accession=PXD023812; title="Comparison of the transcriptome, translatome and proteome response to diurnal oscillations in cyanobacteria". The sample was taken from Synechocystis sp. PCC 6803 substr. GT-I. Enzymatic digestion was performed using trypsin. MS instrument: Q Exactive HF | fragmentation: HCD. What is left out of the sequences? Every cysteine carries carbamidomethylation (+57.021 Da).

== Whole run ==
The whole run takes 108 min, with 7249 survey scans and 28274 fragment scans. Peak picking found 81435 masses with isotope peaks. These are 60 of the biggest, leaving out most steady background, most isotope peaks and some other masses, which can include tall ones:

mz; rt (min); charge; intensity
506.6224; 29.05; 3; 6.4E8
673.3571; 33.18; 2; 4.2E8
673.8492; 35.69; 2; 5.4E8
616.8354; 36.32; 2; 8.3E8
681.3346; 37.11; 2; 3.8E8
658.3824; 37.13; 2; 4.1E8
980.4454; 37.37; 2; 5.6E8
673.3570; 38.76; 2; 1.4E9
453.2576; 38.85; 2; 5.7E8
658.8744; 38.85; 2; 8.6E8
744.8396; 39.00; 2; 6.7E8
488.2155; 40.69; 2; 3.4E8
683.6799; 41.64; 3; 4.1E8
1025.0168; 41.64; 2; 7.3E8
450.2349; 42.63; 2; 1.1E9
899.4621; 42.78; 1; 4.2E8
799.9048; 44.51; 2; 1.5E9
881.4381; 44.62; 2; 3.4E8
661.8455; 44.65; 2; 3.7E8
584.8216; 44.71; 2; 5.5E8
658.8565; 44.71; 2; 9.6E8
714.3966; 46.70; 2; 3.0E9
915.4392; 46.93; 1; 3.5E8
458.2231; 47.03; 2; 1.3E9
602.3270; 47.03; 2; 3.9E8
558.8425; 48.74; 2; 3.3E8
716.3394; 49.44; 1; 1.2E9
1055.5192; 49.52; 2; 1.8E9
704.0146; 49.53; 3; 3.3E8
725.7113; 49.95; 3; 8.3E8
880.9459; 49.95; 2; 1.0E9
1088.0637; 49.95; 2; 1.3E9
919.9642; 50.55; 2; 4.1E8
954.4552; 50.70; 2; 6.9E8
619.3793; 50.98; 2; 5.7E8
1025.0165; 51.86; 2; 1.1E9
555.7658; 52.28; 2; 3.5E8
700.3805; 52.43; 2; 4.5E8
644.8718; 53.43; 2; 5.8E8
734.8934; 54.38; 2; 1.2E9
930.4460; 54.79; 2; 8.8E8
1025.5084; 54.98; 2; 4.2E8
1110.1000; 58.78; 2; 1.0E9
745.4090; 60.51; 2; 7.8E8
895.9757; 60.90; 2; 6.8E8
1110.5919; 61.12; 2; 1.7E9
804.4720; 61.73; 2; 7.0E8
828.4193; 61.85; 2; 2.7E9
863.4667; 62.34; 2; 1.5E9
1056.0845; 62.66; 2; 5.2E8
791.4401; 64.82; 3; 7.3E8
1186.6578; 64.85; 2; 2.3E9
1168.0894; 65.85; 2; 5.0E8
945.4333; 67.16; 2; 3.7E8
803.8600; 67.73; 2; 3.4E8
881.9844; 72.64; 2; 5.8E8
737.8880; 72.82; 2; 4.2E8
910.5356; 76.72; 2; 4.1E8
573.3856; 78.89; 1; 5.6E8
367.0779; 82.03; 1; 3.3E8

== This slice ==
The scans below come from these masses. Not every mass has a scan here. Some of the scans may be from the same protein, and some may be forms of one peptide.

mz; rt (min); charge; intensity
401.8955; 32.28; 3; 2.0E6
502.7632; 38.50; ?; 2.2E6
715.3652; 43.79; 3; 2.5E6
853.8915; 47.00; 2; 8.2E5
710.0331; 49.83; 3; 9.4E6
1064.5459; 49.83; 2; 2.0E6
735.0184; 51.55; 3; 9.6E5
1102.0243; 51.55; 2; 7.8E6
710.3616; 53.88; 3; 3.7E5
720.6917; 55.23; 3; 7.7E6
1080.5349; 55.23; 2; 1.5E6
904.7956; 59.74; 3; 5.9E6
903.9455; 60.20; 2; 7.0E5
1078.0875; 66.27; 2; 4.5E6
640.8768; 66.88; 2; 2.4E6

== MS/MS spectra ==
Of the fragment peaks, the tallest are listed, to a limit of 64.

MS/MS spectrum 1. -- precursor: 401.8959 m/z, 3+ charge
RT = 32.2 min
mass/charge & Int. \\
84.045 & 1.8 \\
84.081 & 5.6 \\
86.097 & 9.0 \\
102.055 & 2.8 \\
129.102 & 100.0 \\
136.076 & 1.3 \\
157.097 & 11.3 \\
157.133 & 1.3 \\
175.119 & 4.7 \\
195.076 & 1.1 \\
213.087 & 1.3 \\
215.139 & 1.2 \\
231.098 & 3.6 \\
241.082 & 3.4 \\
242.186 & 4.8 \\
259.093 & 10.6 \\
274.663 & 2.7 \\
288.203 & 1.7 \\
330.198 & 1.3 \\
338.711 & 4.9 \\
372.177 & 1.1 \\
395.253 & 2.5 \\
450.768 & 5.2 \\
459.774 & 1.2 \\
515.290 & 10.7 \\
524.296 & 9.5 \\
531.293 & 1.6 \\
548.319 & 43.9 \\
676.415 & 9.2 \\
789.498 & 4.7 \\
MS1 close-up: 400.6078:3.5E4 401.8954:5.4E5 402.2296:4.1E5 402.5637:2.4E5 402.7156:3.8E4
Annotation: {"y(1)": 175.12, "y(2)": 288.20, "y(4)": 548.32, "y(4) 2+": 274.66, "y(5)": 676.42, "y(5) 2+": 338.71, "y(6)": 789.50, "y(6) 2+": 395.25, "y(7) 2+": 459.77, "y(8) 2+": 524.30, "b(2)": 157.10, "y(4)-NH3": 531.29, "y(5)-NH3 2+": 330.20, "y(7)-H2O 2+": 450.77, "a(2)": 129.10, "internal-EE-CO": 231.10, "internal-EE-H2O": 241.08, "internal-IK": 242.19, "internal-EE": 259.09, "internal-EEI": 372.18, "immonium E-H2O": 84.05, "immonium K-NH3": 84.08, "immonium L/I": 86.10, "immonium E": 102.06, "immonium Y": 136.08}
Candidates:
1) GVEEIKPYLR	secure
Protein: Rehydrin (slr1198, P73348)

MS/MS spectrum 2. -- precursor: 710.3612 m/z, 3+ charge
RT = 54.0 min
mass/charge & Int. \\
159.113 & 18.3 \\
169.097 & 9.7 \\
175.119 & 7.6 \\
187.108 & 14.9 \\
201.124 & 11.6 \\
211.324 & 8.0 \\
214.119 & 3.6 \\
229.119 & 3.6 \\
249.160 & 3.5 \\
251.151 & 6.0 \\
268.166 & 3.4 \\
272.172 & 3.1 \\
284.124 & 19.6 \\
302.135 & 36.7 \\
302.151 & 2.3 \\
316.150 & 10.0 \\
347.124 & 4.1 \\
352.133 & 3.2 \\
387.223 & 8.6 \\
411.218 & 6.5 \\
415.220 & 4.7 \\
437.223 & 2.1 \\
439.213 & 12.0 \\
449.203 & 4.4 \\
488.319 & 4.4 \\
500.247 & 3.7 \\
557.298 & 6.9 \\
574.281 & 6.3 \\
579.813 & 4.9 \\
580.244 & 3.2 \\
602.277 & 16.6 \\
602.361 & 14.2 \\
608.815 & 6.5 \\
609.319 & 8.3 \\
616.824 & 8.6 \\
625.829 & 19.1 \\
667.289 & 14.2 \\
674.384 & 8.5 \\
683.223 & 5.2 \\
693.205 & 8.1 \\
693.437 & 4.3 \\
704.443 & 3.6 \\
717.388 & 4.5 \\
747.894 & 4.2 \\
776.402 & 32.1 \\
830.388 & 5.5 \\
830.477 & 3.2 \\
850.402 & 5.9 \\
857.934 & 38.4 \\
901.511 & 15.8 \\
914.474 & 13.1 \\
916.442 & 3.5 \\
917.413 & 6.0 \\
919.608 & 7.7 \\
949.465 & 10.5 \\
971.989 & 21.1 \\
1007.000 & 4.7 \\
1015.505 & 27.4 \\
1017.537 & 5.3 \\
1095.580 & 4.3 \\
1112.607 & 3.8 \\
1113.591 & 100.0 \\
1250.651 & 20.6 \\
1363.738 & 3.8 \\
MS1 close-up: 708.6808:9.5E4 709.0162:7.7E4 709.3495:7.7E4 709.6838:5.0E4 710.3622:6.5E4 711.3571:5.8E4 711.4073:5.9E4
Annotation: {"y(1)": 175.12, "y(4)": 488.32, "y(5)": 602.36, "y(6)": 717.39, "y(7)": 830.48, "y(8)": 901.51, "y(10)": 1113.59, "y(10) 2+": 557.30, "y(11)": 1250.65, "y(11) 2+": 625.83, "y(12)": 1363.74, "y(13) 2+": 747.89, "y(14) 2+": 776.40, "y(15) 2+": 857.93, "y(16) 2+": 914.47, "y(17) 2+": 971.99, "y(18) 2+": 1015.51, "b(2)": 187.11, "b(3)": 302.14, "b(4)": 415.22, "y(10)-H2O": 1095.58, "y(11)-H2O 2+": 616.82, "y(18)-NH3 2+": 1007.00, "b(2)-H2O": 169.10, "b(3)-H2O": 284.12, "a(2)": 159.11, "a(4)": 387.22, "internal-TV": 201.12, "internal-DL": 229.12, "internal-IH": 251.15, "internal-GMI": 302.15, "internal-SDL": 316.15, "internal-YGM": 352.13, "internal-GMIH": 439.21, "internal-DLYG": 449.20}
Candidates:
1) VSDLYGMIHPN(deam)ALN(deam)NLTVR	probable
Protein: Rehydrin (slr1198, P73348)

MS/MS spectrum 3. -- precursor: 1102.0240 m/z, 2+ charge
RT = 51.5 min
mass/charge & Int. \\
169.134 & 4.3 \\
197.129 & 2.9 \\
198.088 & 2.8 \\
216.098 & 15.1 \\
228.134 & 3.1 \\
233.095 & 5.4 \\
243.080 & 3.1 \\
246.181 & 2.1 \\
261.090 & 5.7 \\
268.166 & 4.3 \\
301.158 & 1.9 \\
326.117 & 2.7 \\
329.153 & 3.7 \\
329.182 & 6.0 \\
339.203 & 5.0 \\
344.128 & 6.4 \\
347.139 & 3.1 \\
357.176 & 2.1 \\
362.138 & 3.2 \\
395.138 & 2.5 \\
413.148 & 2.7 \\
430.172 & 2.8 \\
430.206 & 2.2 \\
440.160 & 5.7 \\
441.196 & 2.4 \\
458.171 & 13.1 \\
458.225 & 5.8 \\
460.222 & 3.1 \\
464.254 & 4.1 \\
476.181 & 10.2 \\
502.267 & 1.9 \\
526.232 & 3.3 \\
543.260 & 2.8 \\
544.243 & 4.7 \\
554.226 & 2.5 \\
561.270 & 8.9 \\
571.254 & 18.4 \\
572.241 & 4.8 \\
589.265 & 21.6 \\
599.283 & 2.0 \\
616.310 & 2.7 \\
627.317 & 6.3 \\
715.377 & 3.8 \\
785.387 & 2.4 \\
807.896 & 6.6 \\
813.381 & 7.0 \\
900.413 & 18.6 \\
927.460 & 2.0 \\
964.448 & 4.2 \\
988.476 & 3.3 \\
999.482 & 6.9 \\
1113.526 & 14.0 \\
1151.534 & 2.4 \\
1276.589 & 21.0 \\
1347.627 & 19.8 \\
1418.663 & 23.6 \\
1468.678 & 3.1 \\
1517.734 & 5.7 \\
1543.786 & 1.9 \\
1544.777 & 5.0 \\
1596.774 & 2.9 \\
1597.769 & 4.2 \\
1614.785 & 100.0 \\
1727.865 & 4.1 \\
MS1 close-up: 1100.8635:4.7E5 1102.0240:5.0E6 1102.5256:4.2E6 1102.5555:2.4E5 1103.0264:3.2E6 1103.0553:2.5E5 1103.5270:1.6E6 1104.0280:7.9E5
Annotation: {"y(2)": 246.18, "y(4)": 464.25, "y(5)": 627.32, "y(7)": 813.38, "y(8)": 900.41, "y(9)": 999.48, "y(10)": 1113.53, "y(11)": 1276.59, "y(12)": 1347.63, "y(13)": 1418.66, "y(14)": 1517.73, "y(15)": 1614.79, "y(15) 2+": 807.90, "y(16)": 1727.87, "b(2)": 261.09, "b(3)": 362.14, "b(4)": 476.18, "b(5)": 589.27, "b(7)": 785.39, "b(9)": 927.46, "y(15)-H2O": 1596.77, "y(15)-NH3": 1597.77, "b(2)-H2O": 243.08, "b(3)-H2O": 344.13, "b(4)-H2O": 458.17, "b(5)-H2O": 571.25, "b(5)-NH3": 572.24, "a(2)": 233.10, "a(5)": 561.27, "internal-PV-CO": 169.13, "internal-PV": 197.13, "internal-TN-H2O": 198.09, "internal-TN": 216.10, "internal-NL": 228.13, "internal-PVA": 268.17, "internal-TNL": 329.18, "internal-PVAA": 339.20, "internal-MTN": 347.14, "internal-MTNL": 460.22, "internal-PVAAY": 502.27, "internal-PVAAYN": 616.31}
Candidates:
1) EMTNLPVAAYNVSGEYSMVK	secure
Protein: Delta-aminolevulinic acid dehydratase (hemB, P77969)

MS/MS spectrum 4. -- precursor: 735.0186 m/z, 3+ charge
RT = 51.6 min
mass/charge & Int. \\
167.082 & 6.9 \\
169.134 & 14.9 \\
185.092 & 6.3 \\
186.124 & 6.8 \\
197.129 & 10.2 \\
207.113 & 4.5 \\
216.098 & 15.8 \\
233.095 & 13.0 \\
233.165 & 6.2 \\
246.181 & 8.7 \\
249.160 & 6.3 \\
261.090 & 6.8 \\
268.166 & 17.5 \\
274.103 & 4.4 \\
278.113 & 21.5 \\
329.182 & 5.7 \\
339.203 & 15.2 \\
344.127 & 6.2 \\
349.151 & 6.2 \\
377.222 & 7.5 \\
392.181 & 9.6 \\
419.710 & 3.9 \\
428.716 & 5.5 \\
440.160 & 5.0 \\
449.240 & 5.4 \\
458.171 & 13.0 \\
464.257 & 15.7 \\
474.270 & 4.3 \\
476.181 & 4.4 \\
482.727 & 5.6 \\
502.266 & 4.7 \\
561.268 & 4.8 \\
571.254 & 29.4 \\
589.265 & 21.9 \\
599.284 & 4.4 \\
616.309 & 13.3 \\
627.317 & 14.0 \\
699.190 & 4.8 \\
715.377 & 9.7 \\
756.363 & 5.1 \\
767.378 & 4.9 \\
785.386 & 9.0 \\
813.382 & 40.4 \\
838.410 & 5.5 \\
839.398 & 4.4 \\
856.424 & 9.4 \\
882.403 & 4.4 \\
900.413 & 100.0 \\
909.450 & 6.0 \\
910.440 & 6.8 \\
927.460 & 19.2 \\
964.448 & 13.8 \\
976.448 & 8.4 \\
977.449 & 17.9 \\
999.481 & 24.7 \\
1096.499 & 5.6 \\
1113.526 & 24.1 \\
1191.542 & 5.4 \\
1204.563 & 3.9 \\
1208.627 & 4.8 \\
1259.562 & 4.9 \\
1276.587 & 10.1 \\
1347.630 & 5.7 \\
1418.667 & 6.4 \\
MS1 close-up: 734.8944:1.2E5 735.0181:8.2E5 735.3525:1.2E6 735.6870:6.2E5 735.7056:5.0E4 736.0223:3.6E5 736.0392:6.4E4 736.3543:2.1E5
Same neutral mass as scan 3, in a different charge state and at about the same time. Shared peaks include scan 3's y(5), y(7), y(8), y(9), y(10), y(11), y(12) and y(13).
Annotation: {"y(2)": 246.18, "y(3)": 377.22, "y(4)": 464.26, "y(5)": 627.32, "y(6)": 756.36, "y(7)": 813.38, "y(8)": 900.41, "y(9)": 999.48, "y(10)": 1113.53, "y(11)": 1276.59, "y(12)": 1347.63, "y(13)": 1418.67, "b(2)": 261.09, "b(4)": 476.18, "b(5)": 589.27, "b(7)": 785.39, "b(8)": 856.42, "b(9)": 927.46, "b(11)": 1204.56, "y(8)-H2O": 882.40, "y(10)-NH3": 1096.50, "y(11)-NH3": 1259.56, "b(3)-H2O": 344.13, "b(4)-H2O": 458.17, "b(5)-H2O": 571.25, "b(7)-H2O": 767.38, "b(8)-H2O": 838.41, "b(8)-NH3": 839.40, "b(9)-H2O": 909.45, "b(9)-NH3": 910.44, "a(2)": 233.10, "a(5)": 561.27, "internal-PV-CO": 169.13, "internal-PV": 197.13, "internal-TN": 216.10, "internal-PVA": 268.17, "internal-SGE": 274.10, "internal-YN": 278.11, "internal-TNL": 329.18, "internal-PVAA": 339.20, "internal-AYN": 349.15, "internal-PVAAY": 502.27, "internal-PVAAYN": 616.31}
Candidates:
1) EMTNLPVAAYNVSGEYSMVK	secure
Protein: Delta-aminolevulinic acid dehydratase (hemB, P77969)

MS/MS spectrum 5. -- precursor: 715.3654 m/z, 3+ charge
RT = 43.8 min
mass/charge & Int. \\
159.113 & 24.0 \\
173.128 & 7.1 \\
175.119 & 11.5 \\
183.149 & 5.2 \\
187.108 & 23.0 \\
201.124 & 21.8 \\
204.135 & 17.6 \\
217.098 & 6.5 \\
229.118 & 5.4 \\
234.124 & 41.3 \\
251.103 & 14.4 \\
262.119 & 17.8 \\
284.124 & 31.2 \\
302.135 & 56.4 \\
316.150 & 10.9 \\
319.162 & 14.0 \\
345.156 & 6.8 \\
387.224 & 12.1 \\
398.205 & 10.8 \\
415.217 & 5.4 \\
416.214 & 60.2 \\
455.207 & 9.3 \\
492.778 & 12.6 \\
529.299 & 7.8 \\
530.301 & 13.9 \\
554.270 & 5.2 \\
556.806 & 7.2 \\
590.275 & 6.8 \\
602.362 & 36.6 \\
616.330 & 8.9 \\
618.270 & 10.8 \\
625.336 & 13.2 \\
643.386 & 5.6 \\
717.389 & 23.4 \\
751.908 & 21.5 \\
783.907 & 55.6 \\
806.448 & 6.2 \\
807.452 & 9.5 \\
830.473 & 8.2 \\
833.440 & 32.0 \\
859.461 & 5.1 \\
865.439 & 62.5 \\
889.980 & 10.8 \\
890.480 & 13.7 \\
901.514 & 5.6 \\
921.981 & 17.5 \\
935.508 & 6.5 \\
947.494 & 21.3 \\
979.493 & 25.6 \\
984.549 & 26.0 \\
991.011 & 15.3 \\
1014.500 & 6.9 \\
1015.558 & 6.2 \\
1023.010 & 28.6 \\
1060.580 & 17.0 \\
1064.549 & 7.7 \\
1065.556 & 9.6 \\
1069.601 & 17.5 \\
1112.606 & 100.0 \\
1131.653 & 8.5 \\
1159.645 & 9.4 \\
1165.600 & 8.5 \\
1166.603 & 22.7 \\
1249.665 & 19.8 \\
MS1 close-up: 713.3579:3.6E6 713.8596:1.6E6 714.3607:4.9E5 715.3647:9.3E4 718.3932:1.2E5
Relative to scan 2, this peptide measures about 15.01 Da heavier. The peaks in common include scan 2's b(2), b(3), b(4), y(1), y(5), y(6), y(7) and y(8). Shifted by that mass, divided by the ion's charge: scan 2's y(14) 2+ to 783.91, y(15) 2+ to 865.44, y(16) 2+ to 921.98, y(17) 2+ to 979.49, y(18) 2+ to 1023.01.
Annotation: {"y(1)": 175.12, "y(5)": 602.36, "y(6)": 717.39, "y(7)": 830.47, "y(8)": 901.51, "y(9)": 1015.56, "y(10)": 1112.61, "y(10) 2+": 556.81, "y(11)": 1249.67, "y(11) 2+": 625.34, "y(14) 2+": 783.91, "y(15) 2+": 865.44, "y(16) 2+": 921.98, "y(17) 2+": 979.49, "y(18) 2+": 1023.01, "b(2)": 187.11, "b(3)": 302.14, "b(4)": 415.22, "y(11)-H2O 2+": 616.33, "y(14)-CH4SO 2+": 751.91, "y(15)-CH4SO 2+": 833.44, "y(16)-CH4SO 2+": 889.98, "y(17)-CH4SO 2+": 947.49, "y(18)-CH4SO 2+": 991.01, "y(18)-NH3 2+": 1014.50, "b(3)-H2O": 284.12, "a(2)": 159.11, "a(4)": 387.22, "internal-TV-CO": 173.13, "internal-TV": 201.12, "internal-DL": 229.12, "internal-SDL": 316.15, "internal-GM(ox)IH": 455.21, "y(16)-CH4SO 2+ M+1": 890.48}
Candidates:
1) VSDLYGM(ox)IHPNALN(deam)NLTVR	secure
Protein: Rehydrin (slr1198, P73348)

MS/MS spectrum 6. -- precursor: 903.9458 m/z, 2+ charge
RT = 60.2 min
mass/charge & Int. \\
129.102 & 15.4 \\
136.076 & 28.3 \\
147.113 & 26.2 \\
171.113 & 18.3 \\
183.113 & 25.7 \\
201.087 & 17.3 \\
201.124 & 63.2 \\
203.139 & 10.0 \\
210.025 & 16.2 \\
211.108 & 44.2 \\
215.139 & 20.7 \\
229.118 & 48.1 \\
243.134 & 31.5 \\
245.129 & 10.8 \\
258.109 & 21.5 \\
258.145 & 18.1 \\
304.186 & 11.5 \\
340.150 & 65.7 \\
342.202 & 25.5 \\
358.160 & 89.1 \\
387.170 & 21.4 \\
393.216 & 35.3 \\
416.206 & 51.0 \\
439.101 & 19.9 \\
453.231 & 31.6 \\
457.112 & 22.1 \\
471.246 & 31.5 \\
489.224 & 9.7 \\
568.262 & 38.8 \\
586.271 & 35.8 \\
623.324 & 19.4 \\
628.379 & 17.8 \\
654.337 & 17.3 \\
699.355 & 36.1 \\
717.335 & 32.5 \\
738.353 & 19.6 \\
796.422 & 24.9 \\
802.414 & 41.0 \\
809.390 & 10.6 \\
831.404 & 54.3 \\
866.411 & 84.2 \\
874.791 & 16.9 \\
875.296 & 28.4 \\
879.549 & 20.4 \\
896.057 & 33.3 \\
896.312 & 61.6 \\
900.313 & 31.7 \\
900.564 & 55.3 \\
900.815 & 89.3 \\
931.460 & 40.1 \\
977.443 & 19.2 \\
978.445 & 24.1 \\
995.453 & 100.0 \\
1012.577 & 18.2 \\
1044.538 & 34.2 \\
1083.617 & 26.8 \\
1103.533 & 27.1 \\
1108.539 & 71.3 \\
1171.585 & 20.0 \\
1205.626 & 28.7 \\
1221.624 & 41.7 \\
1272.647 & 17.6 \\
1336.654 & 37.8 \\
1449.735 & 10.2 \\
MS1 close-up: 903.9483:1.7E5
Annotation: {"y(1)": 147.11, "y(3)": 393.22, "y(5)": 623.32, "y(6)": 738.35, "y(7)": 809.39, "y(8)": 866.41, "y(9)": 995.45, "y(10)": 1108.54, "y(11)": 1221.62, "y(12)": 1336.65, "y(13)": 1449.74, "b(2)": 229.12, "b(3)": 358.16, "b(4)": 471.25, "b(5)": 586.27, "b(6)": 699.36, "y(1)-H2O": 129.10, "y(8)-CH4SO": 802.41, "y(9)-CH4SO": 931.46, "y(9)-H2O": 977.44, "y(9)-H2O 2+": 489.22, "y(10)-CH4SO": 1044.54, "y(12)-CH4SO": 1272.65, "b(2)-H2O": 211.11, "b(3)-H2O": 340.15, "b(4)-H2O": 453.23, "b(5)-H2O": 568.26, "a(2)": 201.12, "internal-EL-CO": 215.14, "internal-EL": 243.13, "internal-EGA": 258.11, "internal-VEL": 342.20}
Candidates:
1) EVELDLLEGADMVM(ox)VK	secure
Protein: Delta-aminolevulinic acid dehydratase (hemB, P77969)

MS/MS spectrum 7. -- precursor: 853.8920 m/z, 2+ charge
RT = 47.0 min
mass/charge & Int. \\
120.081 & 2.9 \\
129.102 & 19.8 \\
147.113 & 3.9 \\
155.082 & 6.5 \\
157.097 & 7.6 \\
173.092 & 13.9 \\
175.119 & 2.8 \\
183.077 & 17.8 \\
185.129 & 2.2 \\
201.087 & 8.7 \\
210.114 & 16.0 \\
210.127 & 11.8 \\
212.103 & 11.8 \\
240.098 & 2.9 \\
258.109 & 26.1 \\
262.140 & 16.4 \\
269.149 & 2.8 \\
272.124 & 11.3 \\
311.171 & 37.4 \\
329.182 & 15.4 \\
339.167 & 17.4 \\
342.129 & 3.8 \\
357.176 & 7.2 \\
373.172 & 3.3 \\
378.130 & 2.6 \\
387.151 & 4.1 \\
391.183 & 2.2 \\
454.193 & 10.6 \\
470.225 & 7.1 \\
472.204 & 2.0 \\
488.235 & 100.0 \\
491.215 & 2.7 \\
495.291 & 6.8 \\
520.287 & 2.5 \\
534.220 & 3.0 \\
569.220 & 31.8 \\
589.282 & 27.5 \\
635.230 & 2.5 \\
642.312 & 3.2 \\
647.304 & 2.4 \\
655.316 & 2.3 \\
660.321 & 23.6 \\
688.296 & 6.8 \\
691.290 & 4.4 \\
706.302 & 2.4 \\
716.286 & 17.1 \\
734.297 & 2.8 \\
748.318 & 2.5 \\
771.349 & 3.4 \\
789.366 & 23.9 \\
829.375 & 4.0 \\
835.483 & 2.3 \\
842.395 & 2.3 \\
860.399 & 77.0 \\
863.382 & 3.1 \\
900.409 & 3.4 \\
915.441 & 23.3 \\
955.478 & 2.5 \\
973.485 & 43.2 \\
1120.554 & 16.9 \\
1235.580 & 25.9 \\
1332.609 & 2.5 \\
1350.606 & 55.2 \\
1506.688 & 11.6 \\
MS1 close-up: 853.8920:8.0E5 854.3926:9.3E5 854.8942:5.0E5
Annotation: {"y(1)": 147.11, "y(2)": 262.14, "y(3)": 391.18, "y(4)": 488.24, "y(5)": 589.28, "y(6)": 660.32, "y(7)": 789.37, "y(8)": 860.40, "y(9)": 973.49, "y(10)": 1120.55, "y(11)": 1235.58, "y(12)": 1350.61, "y(14)": 1506.69, "b(2)": 201.09, "b(3)": 258.11, "b(4)": 357.18, "b(5)": 472.20, "b(7)": 734.30, "y(1)-H2O": 129.10, "y(3)-H2O": 373.17, "y(4)-H2O": 470.23, "y(6)-H2O": 642.31, "y(7)-H2O": 771.35, "y(8)-H2O": 842.40, "y(9)-H2O": 955.48, "b(2)-H2O": 183.08, "b(3)-H2O": 240.10, "b(4)-H2O": 339.17, "b(5)-H2O": 454.19, "b(6)-H2O": 569.22, "b(7)-H2O": 716.29, "b(8)-H2O": 829.38, "b(9)-H2O": 900.41, "a(2)": 173.09, "a(4)": 329.18, "a(7)": 706.30, "internal-GV": 157.10, "internal-IA": 185.13, "internal-GVD": 272.12, "internal-PED": 342.13, "internal-DDF": 378.13, "internal-GVDD": 387.15, "internal-DDFI": 491.22, "immonium F": 120.08}
Candidates:
1) EAGVDDFIAEATPEDK	secure
Protein: Potassium-transporting ATPase ATP-binding subunit (kdpB, P73867)

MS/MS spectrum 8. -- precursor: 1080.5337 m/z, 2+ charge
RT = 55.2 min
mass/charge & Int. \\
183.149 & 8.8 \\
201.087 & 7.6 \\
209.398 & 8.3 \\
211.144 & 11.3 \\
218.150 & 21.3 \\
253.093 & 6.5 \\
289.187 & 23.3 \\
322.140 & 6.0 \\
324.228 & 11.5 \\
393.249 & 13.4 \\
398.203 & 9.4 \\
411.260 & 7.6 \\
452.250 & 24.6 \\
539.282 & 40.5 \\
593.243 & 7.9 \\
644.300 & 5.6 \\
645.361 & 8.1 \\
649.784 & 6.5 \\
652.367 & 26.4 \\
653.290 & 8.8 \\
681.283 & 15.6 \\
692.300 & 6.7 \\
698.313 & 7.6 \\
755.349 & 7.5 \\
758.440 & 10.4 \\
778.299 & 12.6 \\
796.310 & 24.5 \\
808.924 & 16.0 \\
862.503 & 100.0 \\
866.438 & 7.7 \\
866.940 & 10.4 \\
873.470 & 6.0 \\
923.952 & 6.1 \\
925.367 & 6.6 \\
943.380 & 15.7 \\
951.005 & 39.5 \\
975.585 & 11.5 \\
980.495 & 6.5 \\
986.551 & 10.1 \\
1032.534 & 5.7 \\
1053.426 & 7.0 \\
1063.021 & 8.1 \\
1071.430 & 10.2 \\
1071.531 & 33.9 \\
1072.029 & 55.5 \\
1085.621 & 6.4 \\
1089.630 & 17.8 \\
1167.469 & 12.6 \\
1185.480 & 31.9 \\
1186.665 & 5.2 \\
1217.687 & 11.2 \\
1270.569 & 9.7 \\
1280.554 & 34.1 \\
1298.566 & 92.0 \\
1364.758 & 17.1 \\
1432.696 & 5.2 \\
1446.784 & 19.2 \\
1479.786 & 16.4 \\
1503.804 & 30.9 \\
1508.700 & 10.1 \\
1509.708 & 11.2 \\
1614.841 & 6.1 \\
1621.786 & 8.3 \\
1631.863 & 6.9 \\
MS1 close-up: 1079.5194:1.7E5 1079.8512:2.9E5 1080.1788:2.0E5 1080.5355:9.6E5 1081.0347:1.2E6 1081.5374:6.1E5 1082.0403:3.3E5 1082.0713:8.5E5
Annotation: {"y(2)": 218.15, "y(3)": 289.19, "y(4)": 452.25, "y(5)": 539.28, "y(6)": 652.37, "y(8)": 862.50, "y(9)": 975.59, "y(10)": 1089.63, "y(11)": 1217.69, "y(12)": 1364.76, "y(13)": 1479.79, "y(14) 2+": 808.92, "y(15) 2+": 866.44, "y(16) 2+": 923.95, "y(17) 2+": 980.50, "b(2)": 201.09, "b(6)": 681.28, "b(7)": 796.31, "b(8)": 943.38, "b(9)": 1071.43, "b(10)": 1185.48, "b(10) 2+": 593.24, "b(11)": 1298.57, "b(11) 2+": 649.78, "b(12) 2+": 698.31, "b(13)": 1508.70, "b(14)": 1621.79, "b(7)-H2O": 778.30, "b(8)-H2O": 925.37, "b(9)-H2O": 1053.43, "b(10)-H2O": 1167.47, "b(11)-H2O": 1280.55, "a(6)": 653.29, "a(11)": 1270.57, "precursor-H2O 2+": 1071.53, "precursor-NH3 2+": 1072.03, "internal-IP-CO": 183.15, "internal-IP": 211.14, "internal-DH": 253.09, "internal-SYA": 322.14, "internal-IPI": 324.23, "internal-PILS": 411.26, "internal-PILSYA": 645.36, "y(15) 2+ M+1": 866.94, "b(13) M+1": 1509.71}
Candidates:
1) EALDDHDFQNIPILSYAAK	secure
Protein: Delta-aminolevulinic acid dehydratase (hemB, P77969)

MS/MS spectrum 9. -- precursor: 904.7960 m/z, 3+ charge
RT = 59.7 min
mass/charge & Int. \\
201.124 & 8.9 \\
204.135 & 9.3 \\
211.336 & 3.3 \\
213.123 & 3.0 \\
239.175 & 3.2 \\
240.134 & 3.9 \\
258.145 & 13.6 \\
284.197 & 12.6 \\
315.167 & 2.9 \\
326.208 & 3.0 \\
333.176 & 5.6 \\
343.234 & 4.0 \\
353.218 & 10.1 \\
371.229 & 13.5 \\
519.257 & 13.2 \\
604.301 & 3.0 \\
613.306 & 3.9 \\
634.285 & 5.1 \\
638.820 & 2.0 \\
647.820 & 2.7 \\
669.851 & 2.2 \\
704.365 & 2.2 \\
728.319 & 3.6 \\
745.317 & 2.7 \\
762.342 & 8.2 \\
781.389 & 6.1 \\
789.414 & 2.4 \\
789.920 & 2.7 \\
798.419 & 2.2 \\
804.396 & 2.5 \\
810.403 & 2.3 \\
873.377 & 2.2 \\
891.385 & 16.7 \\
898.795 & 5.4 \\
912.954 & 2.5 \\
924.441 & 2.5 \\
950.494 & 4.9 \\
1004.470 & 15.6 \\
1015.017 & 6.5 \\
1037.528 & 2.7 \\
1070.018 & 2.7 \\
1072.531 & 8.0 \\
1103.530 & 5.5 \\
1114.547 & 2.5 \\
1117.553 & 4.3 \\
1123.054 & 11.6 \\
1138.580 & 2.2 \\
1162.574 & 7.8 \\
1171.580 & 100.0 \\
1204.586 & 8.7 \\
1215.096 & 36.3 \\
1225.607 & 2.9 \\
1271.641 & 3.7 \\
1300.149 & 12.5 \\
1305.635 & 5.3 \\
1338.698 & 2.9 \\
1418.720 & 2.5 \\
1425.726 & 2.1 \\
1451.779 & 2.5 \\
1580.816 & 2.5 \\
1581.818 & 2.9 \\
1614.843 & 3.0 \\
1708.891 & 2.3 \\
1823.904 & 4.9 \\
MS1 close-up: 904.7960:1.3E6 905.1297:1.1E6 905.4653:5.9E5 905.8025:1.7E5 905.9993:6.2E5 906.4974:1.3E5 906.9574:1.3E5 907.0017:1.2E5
Annotation: {"y(2)": 204.14, "y(3)": 333.18, "y(4)": 519.26, "y(5)": 634.29, "y(6)": 762.34, "y(7)": 891.39, "y(8)": 1004.47, "y(9)": 1117.55, "y(10)": 1204.59, "y(11)": 1305.64, "y(12)": 1418.72, "y(14)": 1614.84, "y(16) 2+": 950.49, "y(17) 2+": 1015.02, "y(18) 2+": 1072.53, "y(19) 2+": 1123.05, "y(20) 2+": 1171.58, "y(21) 2+": 1215.10, "y(21) 3+": 810.40, "y(22) 2+": 1271.64, "y(23) 2+": 1300.15, "b(3)": 284.20, "b(4)": 371.23, "b(15) 2+": 798.42, "y(3)-H2O": 315.17, "y(6)-NH3": 745.32, "y(7)-H2O": 873.38, "y(19)-NH3 2+": 1114.55, "y(20)-H2O 2+": 1162.57, "b(4)-H2O": 353.22, "b(15)-H2O 2+": 789.41, "a(4)": 343.23, "precursor-H2O 3+": 898.80, "internal-LS": 201.12, "internal-GLS-H2O": 240.13, "internal-GLS": 258.15, "internal-PTDEER": 728.32, "b(15)-H2O 2+ M+1": 789.92}
Candidates:
1) LGLSPTDEERPVLTSLLEQDWEGK	secure
Protein: Thylakoid membrane protein slr0575 (slr0575, Q55403)

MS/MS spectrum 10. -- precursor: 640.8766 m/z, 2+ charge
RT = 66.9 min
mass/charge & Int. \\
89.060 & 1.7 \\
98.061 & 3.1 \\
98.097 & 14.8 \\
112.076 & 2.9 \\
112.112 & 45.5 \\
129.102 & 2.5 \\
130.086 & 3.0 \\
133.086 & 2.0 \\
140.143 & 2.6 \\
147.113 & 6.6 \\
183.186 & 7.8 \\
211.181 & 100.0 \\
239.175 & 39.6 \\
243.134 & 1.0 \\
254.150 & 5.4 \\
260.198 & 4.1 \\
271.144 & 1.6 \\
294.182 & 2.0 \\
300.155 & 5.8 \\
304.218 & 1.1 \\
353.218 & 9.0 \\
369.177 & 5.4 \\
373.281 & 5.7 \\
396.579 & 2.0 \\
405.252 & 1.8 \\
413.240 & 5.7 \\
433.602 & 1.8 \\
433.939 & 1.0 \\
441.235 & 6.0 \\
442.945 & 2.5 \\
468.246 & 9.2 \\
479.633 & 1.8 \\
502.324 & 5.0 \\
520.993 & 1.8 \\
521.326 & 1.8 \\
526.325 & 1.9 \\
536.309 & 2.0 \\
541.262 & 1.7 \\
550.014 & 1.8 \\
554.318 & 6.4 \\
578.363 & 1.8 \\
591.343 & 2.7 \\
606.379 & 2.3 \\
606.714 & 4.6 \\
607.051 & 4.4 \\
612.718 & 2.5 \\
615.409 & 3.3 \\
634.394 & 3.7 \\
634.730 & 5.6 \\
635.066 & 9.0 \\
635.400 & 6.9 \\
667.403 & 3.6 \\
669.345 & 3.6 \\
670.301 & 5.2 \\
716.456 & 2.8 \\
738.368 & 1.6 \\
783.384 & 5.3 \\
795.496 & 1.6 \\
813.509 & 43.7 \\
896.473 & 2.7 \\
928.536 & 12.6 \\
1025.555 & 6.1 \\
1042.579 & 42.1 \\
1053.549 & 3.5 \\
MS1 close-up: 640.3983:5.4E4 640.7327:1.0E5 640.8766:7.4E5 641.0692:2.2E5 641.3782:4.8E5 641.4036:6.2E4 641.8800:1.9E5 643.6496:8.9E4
Annotation: {"y(1)": 147.11, "y(2)": 260.20, "y(3)": 373.28, "y(4)": 502.32, "y(5)": 615.41, "y(6)": 716.46, "y(7)": 813.51, "y(8)": 928.54, "y(9)": 1042.58, "b(2)": 239.18, "b(3)": 353.22, "b(4)": 468.25, "y(1)-H2O": 129.10, "y(1)-NH3": 130.09, "y(7)-H2O": 795.50, "y(9)-NH3": 1025.56, "a(1)": 98.10, "a(2)": 211.18, "internal-LE": 243.13, "internal-PTLE": 441.24, "internal-PTLEL": 554.32, "internal-PTLELL": 667.40}
Candidates:
1) (+26)-VLNDPTLELLK	uncertain
Protein: Delta-aminolevulinic acid dehydratase (hemB, P77969), if the peptide is right

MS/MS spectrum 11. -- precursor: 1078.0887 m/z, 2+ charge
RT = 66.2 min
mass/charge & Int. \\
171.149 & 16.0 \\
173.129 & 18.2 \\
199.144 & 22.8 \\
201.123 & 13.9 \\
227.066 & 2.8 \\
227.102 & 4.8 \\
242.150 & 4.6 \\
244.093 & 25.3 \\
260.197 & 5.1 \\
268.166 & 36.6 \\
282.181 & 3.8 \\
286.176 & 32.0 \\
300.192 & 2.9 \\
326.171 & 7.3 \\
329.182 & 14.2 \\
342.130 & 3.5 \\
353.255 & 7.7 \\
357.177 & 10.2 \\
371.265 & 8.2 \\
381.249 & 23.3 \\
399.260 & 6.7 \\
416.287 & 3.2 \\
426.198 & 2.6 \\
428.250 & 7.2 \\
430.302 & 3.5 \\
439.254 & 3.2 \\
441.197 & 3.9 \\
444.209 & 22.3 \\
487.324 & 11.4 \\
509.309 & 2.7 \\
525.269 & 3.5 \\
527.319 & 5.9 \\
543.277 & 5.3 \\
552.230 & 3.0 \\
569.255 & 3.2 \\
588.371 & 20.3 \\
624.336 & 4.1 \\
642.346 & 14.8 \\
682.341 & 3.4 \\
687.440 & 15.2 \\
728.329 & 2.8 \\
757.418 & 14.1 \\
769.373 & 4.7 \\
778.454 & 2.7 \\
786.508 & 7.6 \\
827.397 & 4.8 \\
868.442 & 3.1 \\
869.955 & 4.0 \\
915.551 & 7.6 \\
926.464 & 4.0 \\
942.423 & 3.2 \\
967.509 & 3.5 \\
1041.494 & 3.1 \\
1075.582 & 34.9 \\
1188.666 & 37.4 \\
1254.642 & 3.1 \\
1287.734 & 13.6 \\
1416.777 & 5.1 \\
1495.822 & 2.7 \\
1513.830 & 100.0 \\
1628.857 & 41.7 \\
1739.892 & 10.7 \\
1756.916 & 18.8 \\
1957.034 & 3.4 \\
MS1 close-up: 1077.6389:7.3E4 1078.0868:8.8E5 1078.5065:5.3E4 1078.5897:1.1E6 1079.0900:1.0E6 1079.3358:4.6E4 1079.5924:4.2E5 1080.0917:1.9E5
Annotation: {"y(2)": 260.20, "y(4)": 430.30, "y(5)": 487.32, "y(6)": 588.37, "y(7)": 687.44, "y(8)": 786.51, "y(9)": 915.55, "y(10)": 1075.58, "y(11)": 1188.67, "y(12)": 1287.73, "y(13)": 1416.78, "y(14)": 1513.83, "y(14) 2+": 757.42, "y(15)": 1628.86, "y(16)": 1756.92, "y(18)": 1957.03, "b(2)": 199.14, "b(3)": 286.18, "b(4)": 399.26, "b(5)": 527.32, "b(6)": 642.35, "b(8)": 868.44, "b(9)": 967.51, "y(14)-H2O": 1495.82, "y(16)-NH3": 1739.89, "y(16)-H2O 2+": 869.96, "b(3)-H2O": 268.17, "b(4)-H2O": 381.25, "b(5)-H2O": 509.31, "b(6)-H2O": 624.34, "a(2)": 171.15, "a(4)": 371.27, "internal-SI-CO": 173.13, "internal-SI": 201.12, "internal-PE": 227.10, "internal-IQ": 242.15, "internal-QD": 244.09, "internal-VSI-H2O": 282.18, "internal-VSI": 300.19, "internal-PEV": 326.17, "internal-SIQ": 329.18, "internal-DPE": 342.13, "internal-IQD": 357.18, "internal-VSIQ": 428.25, "internal-PEVI": 439.25, "internal-DPEV": 441.20, "internal-SIQD": 444.21, "internal-PEVICE": 728.33}
Candidates:
1) VVSIQDPEVICEVVTGGILK	secure
Protein: Pyruvate kinase 1 (pyk1, Q55863)

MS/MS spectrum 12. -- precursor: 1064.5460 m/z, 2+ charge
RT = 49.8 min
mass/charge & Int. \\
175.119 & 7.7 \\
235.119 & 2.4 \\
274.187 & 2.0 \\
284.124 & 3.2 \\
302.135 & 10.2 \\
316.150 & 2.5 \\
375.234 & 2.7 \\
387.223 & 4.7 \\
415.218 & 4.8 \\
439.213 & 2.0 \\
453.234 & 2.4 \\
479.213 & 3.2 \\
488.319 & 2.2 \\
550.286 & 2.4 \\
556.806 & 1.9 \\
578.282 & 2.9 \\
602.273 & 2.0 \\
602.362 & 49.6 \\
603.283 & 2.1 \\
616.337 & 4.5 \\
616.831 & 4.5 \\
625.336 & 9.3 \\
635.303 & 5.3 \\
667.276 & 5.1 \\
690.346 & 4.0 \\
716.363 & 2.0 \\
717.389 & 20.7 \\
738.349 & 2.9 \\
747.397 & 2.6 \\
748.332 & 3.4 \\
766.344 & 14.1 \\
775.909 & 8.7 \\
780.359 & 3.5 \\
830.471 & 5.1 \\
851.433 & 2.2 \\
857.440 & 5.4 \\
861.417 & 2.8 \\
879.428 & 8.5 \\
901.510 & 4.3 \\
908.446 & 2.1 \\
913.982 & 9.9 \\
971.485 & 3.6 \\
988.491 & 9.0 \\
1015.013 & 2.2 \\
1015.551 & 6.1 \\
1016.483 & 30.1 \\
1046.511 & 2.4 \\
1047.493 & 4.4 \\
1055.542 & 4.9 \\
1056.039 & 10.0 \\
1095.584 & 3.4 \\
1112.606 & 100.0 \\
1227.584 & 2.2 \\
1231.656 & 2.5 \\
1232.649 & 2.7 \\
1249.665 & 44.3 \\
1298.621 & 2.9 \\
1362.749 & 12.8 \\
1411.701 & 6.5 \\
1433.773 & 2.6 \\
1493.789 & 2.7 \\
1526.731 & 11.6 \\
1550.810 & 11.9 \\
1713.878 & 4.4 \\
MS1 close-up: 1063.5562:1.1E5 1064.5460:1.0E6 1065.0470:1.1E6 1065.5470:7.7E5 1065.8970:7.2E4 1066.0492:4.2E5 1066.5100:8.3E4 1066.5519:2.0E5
Against scan 2, this peptide measures about 0.98 Da lighter. Shared peaks include that scan's b(3), b(4), y(1), y(4), y(5), y(6), y(7) and y(8). Moved by the same mass, divided by the ion's charge: that scan's y(10) to 1112.61, y(10) 2+ to 556.81, y(11) to 1249.67, y(11) 2+ to 625.34, y(12) to 1362.75.
Annotation: {"y(1)": 175.12, "y(2)": 274.19, "y(3)": 375.23, "y(4)": 488.32, "y(5)": 602.36, "y(6)": 717.39, "y(7)": 830.47, "y(8)": 901.51, "y(9)": 1015.55, "y(10)": 1112.61, "y(10) 2+": 556.81, "y(11)": 1249.67, "y(11) 2+": 625.34, "y(12)": 1362.75, "y(13)": 1493.79, "y(13) 2+": 747.40, "y(14)": 1550.81, "y(14) 2+": 775.91, "y(15)": 1713.88, "y(15) 2+": 857.44, "y(16) 2+": 913.98, "y(18) 2+": 1015.01, "b(3)": 302.14, "b(4)": 415.22, "b(5)": 578.28, "b(6)": 635.30, "b(7)": 766.34, "b(8)": 879.43, "b(9)": 1016.48, "b(11)": 1227.58, "b(12)": 1298.62, "b(13)": 1411.70, "b(14)": 1526.73, "y(10)-NH3": 1095.58, "y(11)-H2O": 1231.66, "b(3)-H2O": 284.12, "b(7)-H2O": 748.33, "b(8)-H2O": 861.42, "a(4)": 387.22, "a(5)": 550.29, "a(7)": 738.35, "a(8)": 851.43, "a(9)": 988.49, "precursor-H2O 2+": 1055.54, "precursor-NH3 2+": 1056.04, "internal-HP": 235.12, "internal-SDL": 316.15, "internal-GMIH": 439.21, "internal-SDLY": 479.21, "y(11)-H2O M+1": 1232.65}
Candidates:
1) VSDLYGMIHPNALN(deam)NLTVR	secure
Protein: Rehydrin (slr1198, P73348)

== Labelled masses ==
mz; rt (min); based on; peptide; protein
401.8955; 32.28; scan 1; GVEEIKPYLR; Rehydrin (P73348)
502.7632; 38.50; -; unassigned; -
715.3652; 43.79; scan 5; VSDLYGM(ox)IHPNALN(deam)NLTVR; Rehydrin (P73348)
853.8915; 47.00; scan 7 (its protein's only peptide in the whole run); EAGVDDFIAEATPEDK; kdpB (rests on one peptide)
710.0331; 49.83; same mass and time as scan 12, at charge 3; VSDLYGMIHPNALN(deam)NLTVR; Rehydrin (P73348)
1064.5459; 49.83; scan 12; VSDLYGMIHPNALN(deam)NLTVR; Rehydrin (P73348)
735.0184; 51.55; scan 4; EMTNLPVAAYNVSGEYSMVK; hemB
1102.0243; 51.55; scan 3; EMTNLPVAAYNVSGEYSMVK; hemB
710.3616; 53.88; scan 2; VSDLYGMIHPN(deam)ALN(deam)NLTVR; Rehydrin (P73348)
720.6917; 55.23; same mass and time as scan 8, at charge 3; EALDDHDFQNIPILSYAAK; hemB
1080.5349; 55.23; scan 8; EALDDHDFQNIPILSYAAK; hemB
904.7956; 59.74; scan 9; LGLSPTDEERPVLTSLLEQDWEGK; slr0575
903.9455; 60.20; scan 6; EVELDLLEGADMVM(ox)VK; hemB
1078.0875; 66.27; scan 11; VVSIQDPEVICEVVTGGILK; pyk1
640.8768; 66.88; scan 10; (+26)-VLNDPTLELLK (uncertain); hemB, if the peptide is right

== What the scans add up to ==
- Scans 1, 2, 5 and 12: 2 peptides of Rehydrin (slr1198, P73348). These scans cover residues 104-122 and 195-204 of its 211 residues.
- Scans 3, 4, 6 and 8: 3 peptides of Delta-aminolevulinic acid dehydratase (hemB, P77969). These scans cover residues 180-198, 236-251 and 265-284 of its 327 residues. Scan 10 may belong here too.